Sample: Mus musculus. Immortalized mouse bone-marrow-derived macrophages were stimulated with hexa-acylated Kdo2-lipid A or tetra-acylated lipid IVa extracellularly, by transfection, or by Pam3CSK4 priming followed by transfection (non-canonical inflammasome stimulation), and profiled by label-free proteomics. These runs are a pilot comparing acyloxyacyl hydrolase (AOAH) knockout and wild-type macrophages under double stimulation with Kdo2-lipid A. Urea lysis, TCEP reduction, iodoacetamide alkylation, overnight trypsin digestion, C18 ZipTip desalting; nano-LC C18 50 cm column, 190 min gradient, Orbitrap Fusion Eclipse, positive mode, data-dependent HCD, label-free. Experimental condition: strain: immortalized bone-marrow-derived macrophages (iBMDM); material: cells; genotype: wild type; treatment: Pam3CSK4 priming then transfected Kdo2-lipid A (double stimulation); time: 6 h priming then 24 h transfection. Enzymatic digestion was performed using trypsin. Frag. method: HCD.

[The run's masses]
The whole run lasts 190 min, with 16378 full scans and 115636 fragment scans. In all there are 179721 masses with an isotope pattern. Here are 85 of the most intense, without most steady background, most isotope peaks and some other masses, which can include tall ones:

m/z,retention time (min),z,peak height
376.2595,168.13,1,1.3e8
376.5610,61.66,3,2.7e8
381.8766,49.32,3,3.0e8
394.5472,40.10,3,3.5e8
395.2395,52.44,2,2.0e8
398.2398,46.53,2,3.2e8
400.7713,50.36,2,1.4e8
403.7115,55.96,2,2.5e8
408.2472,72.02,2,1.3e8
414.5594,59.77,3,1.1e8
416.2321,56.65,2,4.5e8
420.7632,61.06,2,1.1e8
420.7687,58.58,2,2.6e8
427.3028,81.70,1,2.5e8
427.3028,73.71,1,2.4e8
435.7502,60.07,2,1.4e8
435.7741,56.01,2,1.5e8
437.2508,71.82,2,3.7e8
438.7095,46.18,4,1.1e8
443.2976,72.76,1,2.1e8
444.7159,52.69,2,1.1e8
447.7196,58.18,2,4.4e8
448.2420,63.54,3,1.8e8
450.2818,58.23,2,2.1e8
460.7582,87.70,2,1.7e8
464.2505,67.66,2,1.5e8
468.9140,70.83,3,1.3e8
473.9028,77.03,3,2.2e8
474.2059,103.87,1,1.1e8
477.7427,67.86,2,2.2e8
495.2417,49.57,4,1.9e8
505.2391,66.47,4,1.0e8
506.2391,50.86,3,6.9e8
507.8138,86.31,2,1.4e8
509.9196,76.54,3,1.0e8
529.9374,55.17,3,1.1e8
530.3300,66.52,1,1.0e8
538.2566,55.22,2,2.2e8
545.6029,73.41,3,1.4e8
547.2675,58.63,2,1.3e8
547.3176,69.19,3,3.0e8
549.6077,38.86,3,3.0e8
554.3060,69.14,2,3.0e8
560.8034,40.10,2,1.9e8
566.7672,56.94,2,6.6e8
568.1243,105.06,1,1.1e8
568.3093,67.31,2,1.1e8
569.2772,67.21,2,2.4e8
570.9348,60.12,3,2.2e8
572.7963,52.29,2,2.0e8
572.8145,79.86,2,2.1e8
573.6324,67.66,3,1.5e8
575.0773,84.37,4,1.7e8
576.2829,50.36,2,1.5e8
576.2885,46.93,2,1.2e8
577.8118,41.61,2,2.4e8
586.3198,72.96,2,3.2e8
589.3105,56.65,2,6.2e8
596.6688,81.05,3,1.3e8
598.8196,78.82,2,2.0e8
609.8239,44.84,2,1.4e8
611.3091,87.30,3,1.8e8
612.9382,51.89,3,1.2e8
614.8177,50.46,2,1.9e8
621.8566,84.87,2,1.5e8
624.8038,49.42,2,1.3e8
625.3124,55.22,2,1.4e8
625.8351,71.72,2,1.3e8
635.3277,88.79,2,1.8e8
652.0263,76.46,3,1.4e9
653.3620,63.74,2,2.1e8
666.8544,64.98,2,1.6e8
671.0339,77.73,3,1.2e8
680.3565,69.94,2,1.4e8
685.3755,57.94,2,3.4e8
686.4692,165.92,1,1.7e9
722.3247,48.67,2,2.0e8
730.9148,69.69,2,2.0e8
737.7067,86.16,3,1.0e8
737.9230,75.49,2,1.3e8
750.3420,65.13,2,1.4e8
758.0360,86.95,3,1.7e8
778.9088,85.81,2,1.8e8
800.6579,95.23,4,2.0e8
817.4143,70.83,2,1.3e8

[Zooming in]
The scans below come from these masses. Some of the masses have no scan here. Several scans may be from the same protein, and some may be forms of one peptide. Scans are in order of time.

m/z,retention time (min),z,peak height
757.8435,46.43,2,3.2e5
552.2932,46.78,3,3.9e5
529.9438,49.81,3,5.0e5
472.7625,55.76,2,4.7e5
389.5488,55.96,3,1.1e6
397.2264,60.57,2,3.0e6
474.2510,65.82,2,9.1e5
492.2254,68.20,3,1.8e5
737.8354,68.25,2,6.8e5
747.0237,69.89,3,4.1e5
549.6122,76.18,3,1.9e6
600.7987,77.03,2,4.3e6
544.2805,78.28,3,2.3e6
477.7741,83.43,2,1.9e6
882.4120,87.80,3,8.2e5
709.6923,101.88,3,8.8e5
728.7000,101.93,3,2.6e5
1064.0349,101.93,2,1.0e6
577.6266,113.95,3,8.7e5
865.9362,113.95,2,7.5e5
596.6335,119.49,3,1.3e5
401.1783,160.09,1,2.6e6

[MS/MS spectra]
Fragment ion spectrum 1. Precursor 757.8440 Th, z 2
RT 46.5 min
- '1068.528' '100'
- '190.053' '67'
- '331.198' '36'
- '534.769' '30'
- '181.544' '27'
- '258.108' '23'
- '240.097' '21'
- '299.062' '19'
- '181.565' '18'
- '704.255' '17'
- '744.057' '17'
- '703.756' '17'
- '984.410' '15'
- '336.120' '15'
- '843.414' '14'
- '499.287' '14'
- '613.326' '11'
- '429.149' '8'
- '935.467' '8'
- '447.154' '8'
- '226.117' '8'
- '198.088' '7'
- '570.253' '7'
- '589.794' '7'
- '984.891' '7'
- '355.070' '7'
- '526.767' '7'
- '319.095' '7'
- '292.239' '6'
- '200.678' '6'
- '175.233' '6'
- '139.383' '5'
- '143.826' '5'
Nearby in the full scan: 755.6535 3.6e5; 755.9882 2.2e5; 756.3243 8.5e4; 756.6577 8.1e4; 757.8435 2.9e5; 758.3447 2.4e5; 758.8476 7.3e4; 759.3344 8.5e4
Assignment: (ac)-M(ox)EQPQTENPAPSK (99%)
Protein: Ubiquitin carboxyl-terminal hydrolase MINDY-1 (Mindy1, Q76LS9)
Ions assigned:
190.05 → b1
226.12 → internal QP
240.10 → internal EQ-18
258.11 → internal EQ
319.10 → b2
331.20 → y3
447.15 → b3
499.29 → y5
534.77 → y10^2+
570.25 → internal PQTEN
589.79 → y11-18^2+
613.33 → y6
843.41 → y8
1068.53 → y10

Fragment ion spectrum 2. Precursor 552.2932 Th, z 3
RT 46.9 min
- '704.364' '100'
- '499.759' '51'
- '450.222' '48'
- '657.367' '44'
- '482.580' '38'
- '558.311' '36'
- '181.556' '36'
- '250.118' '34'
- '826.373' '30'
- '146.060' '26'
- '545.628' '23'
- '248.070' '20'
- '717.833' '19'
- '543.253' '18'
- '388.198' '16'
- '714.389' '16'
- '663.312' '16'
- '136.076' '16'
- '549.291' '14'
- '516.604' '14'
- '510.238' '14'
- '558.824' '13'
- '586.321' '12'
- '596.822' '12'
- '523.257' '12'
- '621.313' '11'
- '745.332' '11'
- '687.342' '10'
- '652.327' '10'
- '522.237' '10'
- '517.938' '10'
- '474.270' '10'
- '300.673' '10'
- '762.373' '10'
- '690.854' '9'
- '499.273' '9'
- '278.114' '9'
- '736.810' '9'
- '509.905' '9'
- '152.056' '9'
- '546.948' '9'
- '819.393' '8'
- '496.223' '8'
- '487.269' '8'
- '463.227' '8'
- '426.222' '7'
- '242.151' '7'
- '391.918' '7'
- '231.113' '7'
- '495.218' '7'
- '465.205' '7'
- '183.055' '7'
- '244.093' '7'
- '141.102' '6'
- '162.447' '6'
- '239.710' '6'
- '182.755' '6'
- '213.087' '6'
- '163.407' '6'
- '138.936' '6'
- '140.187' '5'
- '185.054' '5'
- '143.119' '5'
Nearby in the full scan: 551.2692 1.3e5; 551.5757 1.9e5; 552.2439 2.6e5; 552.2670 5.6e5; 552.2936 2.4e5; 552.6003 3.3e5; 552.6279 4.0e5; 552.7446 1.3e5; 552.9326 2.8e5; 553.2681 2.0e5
Assignment: K(cam)LDYGQHVVAGTPGR (20%) or KLD(cam)YGQHVVAGTPGR (5%) or anything else (75%)
Same sequence; the site is what is uncertain.
Protein: Eukaryotic initiation factor 4A-III (Eif4a3, Q91VC3), if the peptide is right
Ions assigned for the first candidate:
136.08 → Imm-Y
141.10 → b2-18^2+
450.22 → b7^2+
487.27 → y5
499.76 → b8^2+
549.29 → b9^2+
621.31 → y12^2+
657.37 → y7
762.37 → b6

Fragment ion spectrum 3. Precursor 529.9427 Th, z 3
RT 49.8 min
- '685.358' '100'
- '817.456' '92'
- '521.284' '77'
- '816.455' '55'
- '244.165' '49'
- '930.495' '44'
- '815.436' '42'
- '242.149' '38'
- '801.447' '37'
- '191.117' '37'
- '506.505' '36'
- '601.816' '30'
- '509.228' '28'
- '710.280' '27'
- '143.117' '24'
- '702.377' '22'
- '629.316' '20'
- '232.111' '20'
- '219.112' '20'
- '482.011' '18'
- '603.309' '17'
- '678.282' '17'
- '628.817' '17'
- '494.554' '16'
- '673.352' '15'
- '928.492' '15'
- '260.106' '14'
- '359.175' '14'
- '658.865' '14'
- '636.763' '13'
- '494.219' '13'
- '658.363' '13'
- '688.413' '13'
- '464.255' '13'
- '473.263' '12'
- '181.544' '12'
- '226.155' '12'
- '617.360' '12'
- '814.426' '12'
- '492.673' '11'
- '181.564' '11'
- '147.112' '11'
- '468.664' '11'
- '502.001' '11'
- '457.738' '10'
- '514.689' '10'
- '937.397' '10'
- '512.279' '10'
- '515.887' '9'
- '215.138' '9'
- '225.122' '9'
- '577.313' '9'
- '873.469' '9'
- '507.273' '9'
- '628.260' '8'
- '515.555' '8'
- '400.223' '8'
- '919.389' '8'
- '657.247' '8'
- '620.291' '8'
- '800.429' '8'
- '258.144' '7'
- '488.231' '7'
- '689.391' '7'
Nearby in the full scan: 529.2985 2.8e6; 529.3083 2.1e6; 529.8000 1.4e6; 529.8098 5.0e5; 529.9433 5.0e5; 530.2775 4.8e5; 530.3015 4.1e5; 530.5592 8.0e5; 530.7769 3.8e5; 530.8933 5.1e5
Assignment: AFLDRPSQPTQEAK (90%)
Protein: Thioredoxin-interacting protein (Txnip, Q8BG60)
Ions assigned:
147.11 → y1
191.12 → a2
219.11 → b2
628.82 → y11^2+
629.32 → y11^2+ 13C
673.35 → y6
685.36 → y12^2+
Apparently also in the isolation window: C(cam)VVVGDGAVGK/2 at m/z 530.78, with b2 260.11, b3 359.18, y7 603.31, y8 702.38, y9 801.45

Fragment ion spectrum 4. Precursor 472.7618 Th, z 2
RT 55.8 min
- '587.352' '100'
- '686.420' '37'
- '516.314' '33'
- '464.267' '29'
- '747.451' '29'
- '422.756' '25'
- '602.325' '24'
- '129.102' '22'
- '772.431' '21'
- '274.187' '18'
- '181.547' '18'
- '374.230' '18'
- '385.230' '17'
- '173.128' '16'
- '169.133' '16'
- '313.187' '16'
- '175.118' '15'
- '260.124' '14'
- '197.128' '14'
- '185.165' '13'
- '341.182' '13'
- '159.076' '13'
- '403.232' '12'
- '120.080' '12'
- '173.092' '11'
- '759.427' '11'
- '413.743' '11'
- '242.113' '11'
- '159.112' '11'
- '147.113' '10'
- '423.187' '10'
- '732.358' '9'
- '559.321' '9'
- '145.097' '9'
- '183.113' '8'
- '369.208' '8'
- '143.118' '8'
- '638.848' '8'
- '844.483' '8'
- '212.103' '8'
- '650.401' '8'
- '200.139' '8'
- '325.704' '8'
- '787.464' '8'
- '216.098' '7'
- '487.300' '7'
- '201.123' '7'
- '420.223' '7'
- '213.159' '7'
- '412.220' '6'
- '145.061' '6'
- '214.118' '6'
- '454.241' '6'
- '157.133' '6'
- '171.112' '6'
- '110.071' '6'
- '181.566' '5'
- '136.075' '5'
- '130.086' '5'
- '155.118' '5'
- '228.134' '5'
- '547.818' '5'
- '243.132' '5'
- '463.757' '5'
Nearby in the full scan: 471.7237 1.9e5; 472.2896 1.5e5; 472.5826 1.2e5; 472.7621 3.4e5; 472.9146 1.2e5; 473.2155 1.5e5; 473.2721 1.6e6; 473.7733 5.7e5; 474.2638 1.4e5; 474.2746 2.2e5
Assignment: ATGLDVNVR (80%) or anything else (20%)
Protein: Ubiquitin carboxyl-terminal hydrolase MINDY-1 (Mindy1, Q76LS9), if the peptide is right
Ions assigned:
145.10 → a2
173.09 → b2
175.12 → y1
212.10 → b3-18
274.19 → y2
463.76 → parent-18^2+
487.30 → y4
602.33 → y5
772.43 → y7

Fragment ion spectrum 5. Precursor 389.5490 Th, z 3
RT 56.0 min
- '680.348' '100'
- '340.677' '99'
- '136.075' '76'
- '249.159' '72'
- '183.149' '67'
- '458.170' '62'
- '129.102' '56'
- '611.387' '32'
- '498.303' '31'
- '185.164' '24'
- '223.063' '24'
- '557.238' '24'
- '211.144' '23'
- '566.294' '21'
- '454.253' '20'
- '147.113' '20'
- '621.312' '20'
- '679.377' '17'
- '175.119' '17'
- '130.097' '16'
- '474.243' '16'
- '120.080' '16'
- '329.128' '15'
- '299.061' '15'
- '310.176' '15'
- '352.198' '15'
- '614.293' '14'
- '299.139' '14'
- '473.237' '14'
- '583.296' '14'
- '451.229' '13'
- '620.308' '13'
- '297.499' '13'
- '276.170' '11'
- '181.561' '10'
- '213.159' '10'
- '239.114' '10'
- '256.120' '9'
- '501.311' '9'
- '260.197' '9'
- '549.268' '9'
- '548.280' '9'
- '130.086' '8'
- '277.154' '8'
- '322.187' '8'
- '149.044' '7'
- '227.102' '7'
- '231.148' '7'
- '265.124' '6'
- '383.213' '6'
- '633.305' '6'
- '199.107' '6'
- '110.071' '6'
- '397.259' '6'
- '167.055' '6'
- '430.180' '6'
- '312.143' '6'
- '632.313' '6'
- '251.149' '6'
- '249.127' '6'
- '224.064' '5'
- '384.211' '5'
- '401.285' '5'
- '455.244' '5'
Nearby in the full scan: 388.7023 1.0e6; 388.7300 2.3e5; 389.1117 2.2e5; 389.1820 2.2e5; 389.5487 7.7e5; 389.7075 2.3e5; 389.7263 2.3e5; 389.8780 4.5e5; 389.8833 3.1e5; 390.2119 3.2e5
Assignment: YIPLPEAHAR (99%)
Protein: Vacuolar protein sorting-associated protein 4B (Vps4b, P46467)
Ions assigned:
110.07 → Imm-H
136.08 → Imm-Y
175.12 → y1
249.16 → a2
277.15 → b2
297.50 → y8^3+
340.68 → y6^2+
383.21 → y3
454.25 → y4
583.30 → y5
680.35 → y6

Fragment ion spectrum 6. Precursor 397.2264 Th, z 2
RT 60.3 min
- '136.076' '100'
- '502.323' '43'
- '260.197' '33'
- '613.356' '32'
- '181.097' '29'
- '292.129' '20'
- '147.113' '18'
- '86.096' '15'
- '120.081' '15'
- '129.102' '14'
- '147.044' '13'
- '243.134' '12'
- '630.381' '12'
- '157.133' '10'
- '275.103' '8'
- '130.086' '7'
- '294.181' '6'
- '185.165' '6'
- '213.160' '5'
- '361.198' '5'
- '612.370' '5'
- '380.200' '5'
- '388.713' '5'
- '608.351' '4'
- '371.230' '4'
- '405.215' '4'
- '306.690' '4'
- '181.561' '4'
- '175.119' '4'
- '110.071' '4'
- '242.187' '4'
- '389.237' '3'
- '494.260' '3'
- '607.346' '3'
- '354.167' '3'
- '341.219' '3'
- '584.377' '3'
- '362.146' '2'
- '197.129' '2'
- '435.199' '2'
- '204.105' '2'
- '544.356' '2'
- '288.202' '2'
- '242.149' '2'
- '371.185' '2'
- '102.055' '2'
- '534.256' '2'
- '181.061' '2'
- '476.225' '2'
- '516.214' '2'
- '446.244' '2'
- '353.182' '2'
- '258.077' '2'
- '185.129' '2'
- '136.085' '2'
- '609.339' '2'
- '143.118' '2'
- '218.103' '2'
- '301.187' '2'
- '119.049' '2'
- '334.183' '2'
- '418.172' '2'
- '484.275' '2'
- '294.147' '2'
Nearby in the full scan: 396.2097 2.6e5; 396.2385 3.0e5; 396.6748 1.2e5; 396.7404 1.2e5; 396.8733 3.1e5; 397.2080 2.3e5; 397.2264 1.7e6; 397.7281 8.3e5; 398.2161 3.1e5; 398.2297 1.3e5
Assignment: YAGIEIK (85%) or YAGLLEK (10%)
The fragments do not clearly separate these candidates.
Protein: Protein argonaute-4 (Ago4, Q8CJF8)
Ions assigned for the first candidate:
86.10 → Imm-L/I
102.06 → Imm-E
129.10 → y1-18
130.09 → y1-17
136.08 → Imm-Y
147.11 → y1
242.15 → internal AGI
242.19 → y2-18
243.13 → internal IE
260.20 → y2
292.13 → b3
306.69 → y6-18^2+
371.23 → y3-18
388.71 → parent-17^2+
389.24 → y3
405.22 → b4
502.32 → y4
534.26 → b5
612.37 → y6-18
613.36 → y6-17
630.38 → y6

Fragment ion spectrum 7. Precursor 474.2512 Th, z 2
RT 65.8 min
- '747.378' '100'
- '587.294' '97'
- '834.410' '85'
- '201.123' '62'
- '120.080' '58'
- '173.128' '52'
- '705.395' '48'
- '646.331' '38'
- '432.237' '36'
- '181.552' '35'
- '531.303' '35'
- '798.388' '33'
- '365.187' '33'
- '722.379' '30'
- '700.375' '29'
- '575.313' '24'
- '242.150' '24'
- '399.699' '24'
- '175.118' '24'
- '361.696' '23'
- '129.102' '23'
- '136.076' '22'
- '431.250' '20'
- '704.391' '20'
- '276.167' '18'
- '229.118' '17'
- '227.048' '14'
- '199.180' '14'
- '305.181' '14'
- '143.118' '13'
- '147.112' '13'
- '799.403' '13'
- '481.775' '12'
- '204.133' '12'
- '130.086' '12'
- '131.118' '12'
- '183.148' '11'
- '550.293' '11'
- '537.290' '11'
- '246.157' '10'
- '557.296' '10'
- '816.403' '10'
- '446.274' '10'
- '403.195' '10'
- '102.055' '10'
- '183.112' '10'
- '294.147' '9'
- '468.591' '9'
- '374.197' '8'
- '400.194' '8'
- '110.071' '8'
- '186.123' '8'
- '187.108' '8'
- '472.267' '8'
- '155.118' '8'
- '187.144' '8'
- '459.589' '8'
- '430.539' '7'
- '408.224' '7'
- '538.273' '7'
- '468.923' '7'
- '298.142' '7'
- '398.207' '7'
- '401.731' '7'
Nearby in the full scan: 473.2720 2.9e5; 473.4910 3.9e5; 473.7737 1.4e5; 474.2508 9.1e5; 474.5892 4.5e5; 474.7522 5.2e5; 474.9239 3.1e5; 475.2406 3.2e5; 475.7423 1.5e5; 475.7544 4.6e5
Assignment: ISTDVWAR (99%)
Protein: Eukaryotic initiation factor 4A-III (Eif4a3, Q91VC3)
Ions assigned:
173.13 → a2
175.12 → y1
183.11 → b2-18
201.12 → b2
246.16 → y2
365.19 → y6-18^2+
374.20 → y6^2+
432.24 → y3
531.30 → y4
646.33 → y5
747.38 → y6
816.40 → y7-18
834.41 → y7

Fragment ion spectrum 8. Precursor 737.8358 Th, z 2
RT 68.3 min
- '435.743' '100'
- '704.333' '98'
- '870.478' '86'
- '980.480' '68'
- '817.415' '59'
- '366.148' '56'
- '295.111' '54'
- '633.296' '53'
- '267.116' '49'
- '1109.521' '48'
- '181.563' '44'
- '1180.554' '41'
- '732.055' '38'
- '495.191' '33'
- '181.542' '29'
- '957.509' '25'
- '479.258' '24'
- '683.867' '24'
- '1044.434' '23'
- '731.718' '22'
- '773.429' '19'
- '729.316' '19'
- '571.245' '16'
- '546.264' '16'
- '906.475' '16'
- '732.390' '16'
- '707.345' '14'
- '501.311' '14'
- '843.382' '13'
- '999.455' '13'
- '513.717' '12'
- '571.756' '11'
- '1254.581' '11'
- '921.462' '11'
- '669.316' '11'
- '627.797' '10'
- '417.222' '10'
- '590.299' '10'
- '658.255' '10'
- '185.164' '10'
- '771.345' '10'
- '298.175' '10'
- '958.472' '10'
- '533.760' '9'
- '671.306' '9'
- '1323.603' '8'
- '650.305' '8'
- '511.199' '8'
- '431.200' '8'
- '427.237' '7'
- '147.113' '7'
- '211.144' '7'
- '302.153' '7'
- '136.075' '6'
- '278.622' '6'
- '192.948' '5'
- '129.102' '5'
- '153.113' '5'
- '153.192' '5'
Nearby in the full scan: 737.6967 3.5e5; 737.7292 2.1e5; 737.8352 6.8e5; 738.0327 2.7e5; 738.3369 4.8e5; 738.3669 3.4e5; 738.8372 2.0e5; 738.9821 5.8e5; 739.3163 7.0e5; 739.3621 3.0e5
Assignment: M(ox)FAEYLASENQR (99%)
Protein: Coatomer subunit epsilon (Cope, O89079)
Ions assigned:
136.08 → Imm-Y
267.12 → a2
295.11 → b2
366.15 → b3
417.22 → y3
495.19 → b4
546.26 → y4
633.30 → y5
658.26 → b5
704.33 → y6
707.35 → b6-64
729.32 → parent-17^2+
771.35 → b6
817.42 → y7
980.48 → y8
1109.52 → y9
1180.55 → y10

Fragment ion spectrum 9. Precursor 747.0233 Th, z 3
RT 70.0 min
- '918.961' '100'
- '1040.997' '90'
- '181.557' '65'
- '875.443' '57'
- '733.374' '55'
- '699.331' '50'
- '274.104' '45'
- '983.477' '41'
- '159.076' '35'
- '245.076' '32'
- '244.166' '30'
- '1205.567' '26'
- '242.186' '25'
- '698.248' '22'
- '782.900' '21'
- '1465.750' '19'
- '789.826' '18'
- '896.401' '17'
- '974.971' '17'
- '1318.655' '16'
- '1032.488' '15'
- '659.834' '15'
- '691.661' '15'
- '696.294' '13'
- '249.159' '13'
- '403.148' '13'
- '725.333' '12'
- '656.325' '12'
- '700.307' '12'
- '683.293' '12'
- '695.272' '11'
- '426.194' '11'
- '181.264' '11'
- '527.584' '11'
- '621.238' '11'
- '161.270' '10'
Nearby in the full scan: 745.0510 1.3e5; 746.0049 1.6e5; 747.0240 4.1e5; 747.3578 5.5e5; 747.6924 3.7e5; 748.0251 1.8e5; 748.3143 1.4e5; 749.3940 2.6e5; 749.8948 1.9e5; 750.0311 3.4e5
Assignment: SADESGQVFIC(cam)SQEESIKPK (90%)
Protein: Eukaryotic translation initiation factor 3 subunit K (Eif3k, Q9DBZ5)
Ions assigned:
159.08 → b2
242.19 → internal IK
244.17 → y2
245.08 → internal DE
274.10 → b3
403.15 → b4
659.83 → y11^2+
733.37 → y12^2+
782.90 → y13^2+
875.44 → y15^2+
918.96 → y16^2+
974.97 → y17-17^2+
983.48 → y17^2+
1032.49 → y18-17^2+
1041.00 → y18^2+
1205.57 → y10
1318.66 → y11
1465.75 → y12

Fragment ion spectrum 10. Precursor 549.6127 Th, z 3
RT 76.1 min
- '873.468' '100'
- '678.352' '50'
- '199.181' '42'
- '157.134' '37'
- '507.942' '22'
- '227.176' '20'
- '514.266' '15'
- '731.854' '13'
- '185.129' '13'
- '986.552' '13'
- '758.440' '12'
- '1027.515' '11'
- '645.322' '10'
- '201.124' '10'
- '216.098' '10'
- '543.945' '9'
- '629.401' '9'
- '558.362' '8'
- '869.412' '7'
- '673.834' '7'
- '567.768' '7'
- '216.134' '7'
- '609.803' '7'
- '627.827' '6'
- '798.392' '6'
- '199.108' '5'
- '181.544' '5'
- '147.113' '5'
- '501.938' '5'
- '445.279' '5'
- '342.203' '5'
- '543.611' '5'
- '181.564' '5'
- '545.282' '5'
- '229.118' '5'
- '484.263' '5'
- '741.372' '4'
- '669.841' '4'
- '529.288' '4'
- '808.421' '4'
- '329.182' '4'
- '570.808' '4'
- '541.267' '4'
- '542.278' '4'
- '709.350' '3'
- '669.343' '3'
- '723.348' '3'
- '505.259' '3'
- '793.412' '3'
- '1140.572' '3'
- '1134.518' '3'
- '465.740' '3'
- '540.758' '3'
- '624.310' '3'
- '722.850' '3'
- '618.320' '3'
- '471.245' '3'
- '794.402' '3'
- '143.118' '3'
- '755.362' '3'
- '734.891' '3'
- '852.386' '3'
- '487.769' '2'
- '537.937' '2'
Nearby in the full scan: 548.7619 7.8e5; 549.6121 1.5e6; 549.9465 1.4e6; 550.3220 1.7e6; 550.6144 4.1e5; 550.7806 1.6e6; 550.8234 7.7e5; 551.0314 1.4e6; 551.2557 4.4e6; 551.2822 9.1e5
Assignment: none found

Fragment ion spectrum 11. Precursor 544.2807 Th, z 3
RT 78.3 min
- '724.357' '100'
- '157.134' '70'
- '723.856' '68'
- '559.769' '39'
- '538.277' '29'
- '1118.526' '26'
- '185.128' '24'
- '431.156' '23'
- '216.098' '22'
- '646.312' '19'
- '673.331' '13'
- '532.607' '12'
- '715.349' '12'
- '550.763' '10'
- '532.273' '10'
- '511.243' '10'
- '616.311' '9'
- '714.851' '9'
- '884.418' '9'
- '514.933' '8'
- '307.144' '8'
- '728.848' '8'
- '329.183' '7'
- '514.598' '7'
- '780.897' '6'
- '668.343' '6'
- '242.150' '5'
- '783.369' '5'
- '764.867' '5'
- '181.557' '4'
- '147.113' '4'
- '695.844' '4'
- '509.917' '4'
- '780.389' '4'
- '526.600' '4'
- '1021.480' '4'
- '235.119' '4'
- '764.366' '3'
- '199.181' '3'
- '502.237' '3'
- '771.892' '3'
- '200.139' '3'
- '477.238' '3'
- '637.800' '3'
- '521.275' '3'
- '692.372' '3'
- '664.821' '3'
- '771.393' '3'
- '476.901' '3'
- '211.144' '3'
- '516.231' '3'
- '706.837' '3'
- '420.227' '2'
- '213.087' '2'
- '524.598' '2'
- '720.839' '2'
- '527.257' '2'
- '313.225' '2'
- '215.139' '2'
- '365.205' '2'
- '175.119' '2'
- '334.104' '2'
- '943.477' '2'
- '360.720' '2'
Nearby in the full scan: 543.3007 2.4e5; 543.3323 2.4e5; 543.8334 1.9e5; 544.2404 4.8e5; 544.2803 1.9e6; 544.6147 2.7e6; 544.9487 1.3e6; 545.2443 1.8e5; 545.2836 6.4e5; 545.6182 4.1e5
Assignment: ALTNLPHTDFTLC(cam)K (99%)
Protein: Eukaryotic translation initiation factor 3 subunit K (Eif3k, Q9DBZ5)
Ions assigned:
147.11 → y1
157.13 → a2
185.13 → b2
211.14 → internal LP
215.14 → internal LT
216.10 → internal TN
235.12 → internal PH
307.14 → y2
329.18 → internal LTN
365.21 → b7-18^2+
420.23 → y3
477.24 → internal DFTL
502.24 → y8-18^2+
511.24 → y8^2+
521.28 → y4
538.28 → parent-18^3+
550.76 → y9-18^2+
559.77 → y9^2+
616.31 → y10^2+
664.82 → y11-17^2+
668.34 → y5
673.33 → y11^2+
714.85 → y12-18^2+
715.35 → y12-17^2+
723.86 → y12^2+
724.36 → y12^2+ 13C
771.39 → y13-18^2+
771.89 → y13-17^2+
783.37 → y6
884.42 → y7
1021.48 → y8
1118.53 → y9

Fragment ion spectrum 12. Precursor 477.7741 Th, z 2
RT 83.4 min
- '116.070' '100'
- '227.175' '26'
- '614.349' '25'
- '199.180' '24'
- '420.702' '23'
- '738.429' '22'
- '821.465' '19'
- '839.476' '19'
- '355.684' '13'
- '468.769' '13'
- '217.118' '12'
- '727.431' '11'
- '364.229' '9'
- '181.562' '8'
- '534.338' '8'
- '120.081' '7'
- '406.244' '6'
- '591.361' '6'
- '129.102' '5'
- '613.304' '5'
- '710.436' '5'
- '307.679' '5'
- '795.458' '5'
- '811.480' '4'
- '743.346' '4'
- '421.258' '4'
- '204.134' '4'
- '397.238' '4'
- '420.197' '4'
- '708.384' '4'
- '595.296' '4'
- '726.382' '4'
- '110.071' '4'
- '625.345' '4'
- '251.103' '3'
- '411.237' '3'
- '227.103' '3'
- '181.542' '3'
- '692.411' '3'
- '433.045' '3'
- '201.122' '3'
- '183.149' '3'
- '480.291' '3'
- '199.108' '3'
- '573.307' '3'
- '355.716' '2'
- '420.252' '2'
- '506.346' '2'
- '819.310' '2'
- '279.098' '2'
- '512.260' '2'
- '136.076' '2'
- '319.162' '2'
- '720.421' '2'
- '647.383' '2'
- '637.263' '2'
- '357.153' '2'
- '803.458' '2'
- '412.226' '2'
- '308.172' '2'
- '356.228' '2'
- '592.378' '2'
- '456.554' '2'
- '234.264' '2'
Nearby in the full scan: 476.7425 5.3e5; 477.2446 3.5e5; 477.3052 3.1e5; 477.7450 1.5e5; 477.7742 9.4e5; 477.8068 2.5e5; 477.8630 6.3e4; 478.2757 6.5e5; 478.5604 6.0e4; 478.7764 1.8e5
Assignment: ILHGLGFTP (99%)
Protein: ATP-binding cassette sub-family F member 2 (Abcf2, Q99LE6)
Ions assigned:
110.07 → Imm-H
116.07 → y1
120.08 → Imm-F
199.11 → y2-18
199.18 → a2
217.12 → y2
227.18 → b2
308.17 → internal LHG
355.68 → y7-18^2+
411.24 → b8-18^2+
412.23 → y8-18^2+
421.26 → b4
468.77 → parent-18^2+
506.35 → a5
534.34 → b5
573.31 → y6-18
591.36 → b6
710.44 → a7
720.42 → b7-18
738.43 → b7
811.48 → a8
821.47 → b8-18
839.48 → b8

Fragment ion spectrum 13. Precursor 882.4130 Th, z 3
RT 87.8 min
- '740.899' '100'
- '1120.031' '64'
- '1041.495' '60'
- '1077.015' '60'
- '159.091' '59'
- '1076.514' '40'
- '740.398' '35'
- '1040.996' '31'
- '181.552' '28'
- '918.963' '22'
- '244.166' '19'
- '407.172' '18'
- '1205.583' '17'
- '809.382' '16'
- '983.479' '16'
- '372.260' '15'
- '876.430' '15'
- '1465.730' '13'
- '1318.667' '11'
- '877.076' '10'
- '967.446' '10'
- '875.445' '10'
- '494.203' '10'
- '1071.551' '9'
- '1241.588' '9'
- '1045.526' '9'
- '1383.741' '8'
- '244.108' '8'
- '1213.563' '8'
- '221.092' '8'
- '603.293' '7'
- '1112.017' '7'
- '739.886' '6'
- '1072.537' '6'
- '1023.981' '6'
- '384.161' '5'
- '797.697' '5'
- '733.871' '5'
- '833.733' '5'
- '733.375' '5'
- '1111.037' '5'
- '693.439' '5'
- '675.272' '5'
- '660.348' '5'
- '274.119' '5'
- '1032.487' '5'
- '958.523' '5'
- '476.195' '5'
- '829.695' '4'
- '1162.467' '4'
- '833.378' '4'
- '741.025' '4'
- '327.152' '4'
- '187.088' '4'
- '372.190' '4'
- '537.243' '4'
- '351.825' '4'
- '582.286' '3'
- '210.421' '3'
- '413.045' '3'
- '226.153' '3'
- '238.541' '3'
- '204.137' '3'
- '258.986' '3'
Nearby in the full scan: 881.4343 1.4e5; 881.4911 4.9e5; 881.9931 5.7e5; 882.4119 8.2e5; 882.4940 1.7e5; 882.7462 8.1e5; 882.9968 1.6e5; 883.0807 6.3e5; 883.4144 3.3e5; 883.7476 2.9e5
Against scan 9, the neutral mass is about 406.17 Da heavier. Shared peaks include scan 9's y10, y11, y12, y12^2+, y15^2+, y16^2+, y17^2+ and y18^2+.
Assignment: YGWSADESGQVFIC(cam)SQEESIKPK (99%)
Protein: Eukaryotic translation initiation factor 3 subunit K (Eif3k, Q9DBZ5)
Ions assigned:
159.09 → Imm-W
221.09 → b2
244.11 → internal GW
244.17 → y2
274.12 → internal WS
372.19 → internal SGQV
372.26 → y3
407.17 → b3
476.20 → b4-18
494.20 → b4
603.29 → y10^2+
733.38 → y12^2+
733.87 → y12^2+ 13C
875.45 → y15^2+
918.96 → y16^2+
958.52 → y8
983.48 → y17^2+
1032.49 → y18-17^2+
1041.00 → y18^2+
1041.50 → y18^2+ 13C
1076.51 → y19^2+
1077.02 → y19^2+ 13C
1120.03 → y20^2+
1205.58 → y10
1241.59 → y22^2+
1318.67 → y11
1465.73 → y12

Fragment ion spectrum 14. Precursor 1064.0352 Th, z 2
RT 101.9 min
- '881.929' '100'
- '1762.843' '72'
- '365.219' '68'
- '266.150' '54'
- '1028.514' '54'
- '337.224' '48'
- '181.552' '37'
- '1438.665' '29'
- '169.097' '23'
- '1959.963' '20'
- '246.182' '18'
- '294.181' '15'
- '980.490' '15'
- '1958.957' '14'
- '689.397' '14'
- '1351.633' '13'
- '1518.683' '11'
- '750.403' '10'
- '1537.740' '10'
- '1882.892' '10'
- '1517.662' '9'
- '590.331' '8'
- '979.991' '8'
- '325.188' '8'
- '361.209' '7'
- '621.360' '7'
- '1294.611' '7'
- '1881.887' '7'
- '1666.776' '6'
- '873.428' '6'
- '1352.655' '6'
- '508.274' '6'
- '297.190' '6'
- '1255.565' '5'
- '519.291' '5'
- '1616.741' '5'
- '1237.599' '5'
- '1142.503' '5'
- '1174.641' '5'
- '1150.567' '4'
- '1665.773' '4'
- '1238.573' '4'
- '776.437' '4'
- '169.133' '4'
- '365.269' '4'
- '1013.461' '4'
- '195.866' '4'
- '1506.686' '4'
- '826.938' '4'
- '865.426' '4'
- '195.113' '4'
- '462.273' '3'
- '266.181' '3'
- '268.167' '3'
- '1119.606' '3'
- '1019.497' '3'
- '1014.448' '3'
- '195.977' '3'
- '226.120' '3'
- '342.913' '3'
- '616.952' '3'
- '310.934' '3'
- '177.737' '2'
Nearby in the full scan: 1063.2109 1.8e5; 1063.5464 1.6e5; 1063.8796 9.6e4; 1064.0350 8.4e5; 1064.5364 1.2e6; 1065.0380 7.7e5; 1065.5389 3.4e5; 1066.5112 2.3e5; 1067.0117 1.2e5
Assignment: APPVPGAVSGGSGEVDELFDVK (99%)
Protein: Coatomer subunit epsilon (Cope, O89079)
Ions assigned:
169.10 → b2
195.11 → internal PP
226.12 → internal PGA
246.18 → y2
266.15 → b3
294.18 → internal PPV
325.19 → internal VPGA
337.22 → a4
361.21 → y3
365.22 → b4
462.27 → b5
508.27 → y4
519.29 → b6
590.33 → b7
621.36 → y5
689.40 → b8
750.40 → y6
776.44 → b9
865.43 → y7
873.43 → y18-17^2+
881.93 → y18^2+
979.99 → y20^2+
980.49 → y20^2+ 13C
1019.50 → y21-18^2+
1028.51 → y21^2+
1150.57 → y10
1237.60 → y11
1294.61 → y12
1351.63 → y13
1438.67 → y14
1506.69 → b17
1537.74 → y15
1665.77 → y17
1666.78 → y17 13C
1762.84 → y18
1881.89 → b20
1882.89 → b20 13C
1958.96 → y20
1959.96 → y20 13C

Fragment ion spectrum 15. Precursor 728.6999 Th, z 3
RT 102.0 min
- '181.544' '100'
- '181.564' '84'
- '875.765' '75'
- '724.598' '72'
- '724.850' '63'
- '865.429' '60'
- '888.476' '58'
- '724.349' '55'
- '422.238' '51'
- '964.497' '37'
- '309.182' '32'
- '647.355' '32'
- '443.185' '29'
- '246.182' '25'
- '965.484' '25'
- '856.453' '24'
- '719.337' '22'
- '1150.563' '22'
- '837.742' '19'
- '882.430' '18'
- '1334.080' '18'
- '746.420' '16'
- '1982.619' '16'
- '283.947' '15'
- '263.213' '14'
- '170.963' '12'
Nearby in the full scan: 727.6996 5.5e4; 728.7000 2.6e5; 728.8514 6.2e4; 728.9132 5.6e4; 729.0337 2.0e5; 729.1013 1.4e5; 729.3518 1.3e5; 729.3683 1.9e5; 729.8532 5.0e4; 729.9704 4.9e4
Assignment: (cam)-APPVPGAVSGGSGEVDELFDVK (40%) or anything else (60%)
Protein: Coatomer subunit epsilon (Cope, O89079), if the peptide is right
Ions assigned:
246.18 → y2
422.24 → b4
647.36 → b7
746.42 → b8
865.43 → y7
964.50 → y8
1150.56 → y10

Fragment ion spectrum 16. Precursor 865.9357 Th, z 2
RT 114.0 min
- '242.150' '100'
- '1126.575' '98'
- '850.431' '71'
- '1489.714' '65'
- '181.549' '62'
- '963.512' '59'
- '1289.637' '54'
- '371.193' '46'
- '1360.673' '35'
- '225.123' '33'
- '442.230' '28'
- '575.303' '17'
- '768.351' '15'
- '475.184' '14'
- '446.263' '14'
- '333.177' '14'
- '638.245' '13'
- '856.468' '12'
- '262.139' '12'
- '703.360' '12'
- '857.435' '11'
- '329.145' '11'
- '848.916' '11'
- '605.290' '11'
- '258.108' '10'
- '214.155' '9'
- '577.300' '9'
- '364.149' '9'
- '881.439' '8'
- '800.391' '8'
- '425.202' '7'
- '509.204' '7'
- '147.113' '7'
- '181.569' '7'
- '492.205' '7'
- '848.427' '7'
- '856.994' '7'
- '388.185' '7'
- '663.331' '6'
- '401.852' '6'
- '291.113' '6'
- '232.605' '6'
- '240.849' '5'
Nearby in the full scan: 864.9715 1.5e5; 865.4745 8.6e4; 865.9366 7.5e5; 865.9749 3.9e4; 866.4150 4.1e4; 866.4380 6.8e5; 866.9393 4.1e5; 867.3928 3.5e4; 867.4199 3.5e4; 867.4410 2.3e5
Assignment: LQEAYYIFQELADK (99%)
Protein: Coatomer subunit epsilon (Cope, O89079)
Ions assigned:
147.11 → y1
214.16 → a2
225.12 → b2-17
242.15 → b2
258.11 → internal QE
262.14 → y2
329.15 → internal QEA
333.18 → y3
364.15 → internal EAY
371.19 → b3
425.20 → b4-17
442.23 → b4
446.26 → y4
492.21 → internal QEAY
575.30 → y5
577.30 → a5
605.29 → b5
703.36 → y6
768.35 → b6
800.39 → y13-18^2+
850.43 → y7
881.44 → b7
963.51 → y8
1126.58 → y9
1289.64 → y10
1360.67 → y11
1489.71 → y12

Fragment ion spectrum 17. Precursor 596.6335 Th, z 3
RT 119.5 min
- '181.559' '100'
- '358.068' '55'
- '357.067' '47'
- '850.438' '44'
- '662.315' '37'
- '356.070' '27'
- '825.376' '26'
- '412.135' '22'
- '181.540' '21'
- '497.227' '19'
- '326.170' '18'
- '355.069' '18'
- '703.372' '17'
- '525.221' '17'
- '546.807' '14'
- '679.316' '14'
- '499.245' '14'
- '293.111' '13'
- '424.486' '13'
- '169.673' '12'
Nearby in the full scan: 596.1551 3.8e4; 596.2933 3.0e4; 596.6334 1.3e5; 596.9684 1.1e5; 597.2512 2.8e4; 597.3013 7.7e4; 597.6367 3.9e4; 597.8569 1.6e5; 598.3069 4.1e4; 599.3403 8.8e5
Assignment: (cam)-LQEAYYIFQELADK (35%) or anything else (65%)
Protein: Coatomer subunit epsilon (Cope, O89079), if the peptide is right
Ions assigned:
499.25 → b4
662.32 → b5
703.37 → y6
825.38 → b6
850.44 → y7

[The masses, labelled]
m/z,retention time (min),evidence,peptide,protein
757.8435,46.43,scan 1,(ac)-M(ox)EQPQTENPAPSK,Mindy1
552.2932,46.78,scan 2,K(cam)LDYGQHVVAGTPGR (only a guess),"Eif4a3, if the peptide is right"
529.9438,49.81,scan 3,AFLDRPSQPTQEAK,Txnip
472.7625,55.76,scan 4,ATGLDVNVR (uncertain),"Mindy1, if the peptide is right"
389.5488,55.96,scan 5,YIPLPEAHAR,Vps4b
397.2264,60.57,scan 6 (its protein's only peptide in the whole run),YAGIEIK,Ago4 (rests on one peptide)
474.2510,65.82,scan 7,ISTDVWAR,Eif4a3
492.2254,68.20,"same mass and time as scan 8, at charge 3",M(ox)FAEYLASENQR,Cope
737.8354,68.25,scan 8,M(ox)FAEYLASENQR,Cope
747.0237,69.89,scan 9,SADESGQVFIC(cam)SQEESIKPK,Eif3k
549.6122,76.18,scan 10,not assigned,-
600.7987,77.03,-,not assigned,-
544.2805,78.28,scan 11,ALTNLPHTDFTLC(cam)K,Eif3k
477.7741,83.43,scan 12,ILHGLGFTP,Abcf2
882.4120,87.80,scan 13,YGWSADESGQVFIC(cam)SQEESIKPK,Eif3k
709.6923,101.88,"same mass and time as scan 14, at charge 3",APPVPGAVSGGSGEVDELFDVK,Cope
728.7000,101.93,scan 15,(cam)-APPVPGAVSGGSGEVDELFDVK (only a guess),"Cope, if the peptide is right"
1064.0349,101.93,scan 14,APPVPGAVSGGSGEVDELFDVK,Cope
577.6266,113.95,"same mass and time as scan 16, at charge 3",LQEAYYIFQELADK,Cope
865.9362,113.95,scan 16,LQEAYYIFQELADK,Cope
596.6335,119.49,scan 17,(cam)-LQEAYYIFQELADK (only a guess),"Cope, if the peptide is right"
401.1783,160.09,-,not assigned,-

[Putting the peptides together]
- Scans 8, 14 and 16: 3 peptides of Coatomer subunit epsilon (Cope, O89079). These scans cover residues 2-23, 86-97 and 198-211 of its 308 residues. Scans 15 and 17 may belong here too.
- Scans 9, 11 and 13: 3 peptides of Eukaryotic translation initiation factor 3 subunit K (Eif3k, Q9DBZ5). These scans cover residues 73-86 and 177-199 of its 218 residues.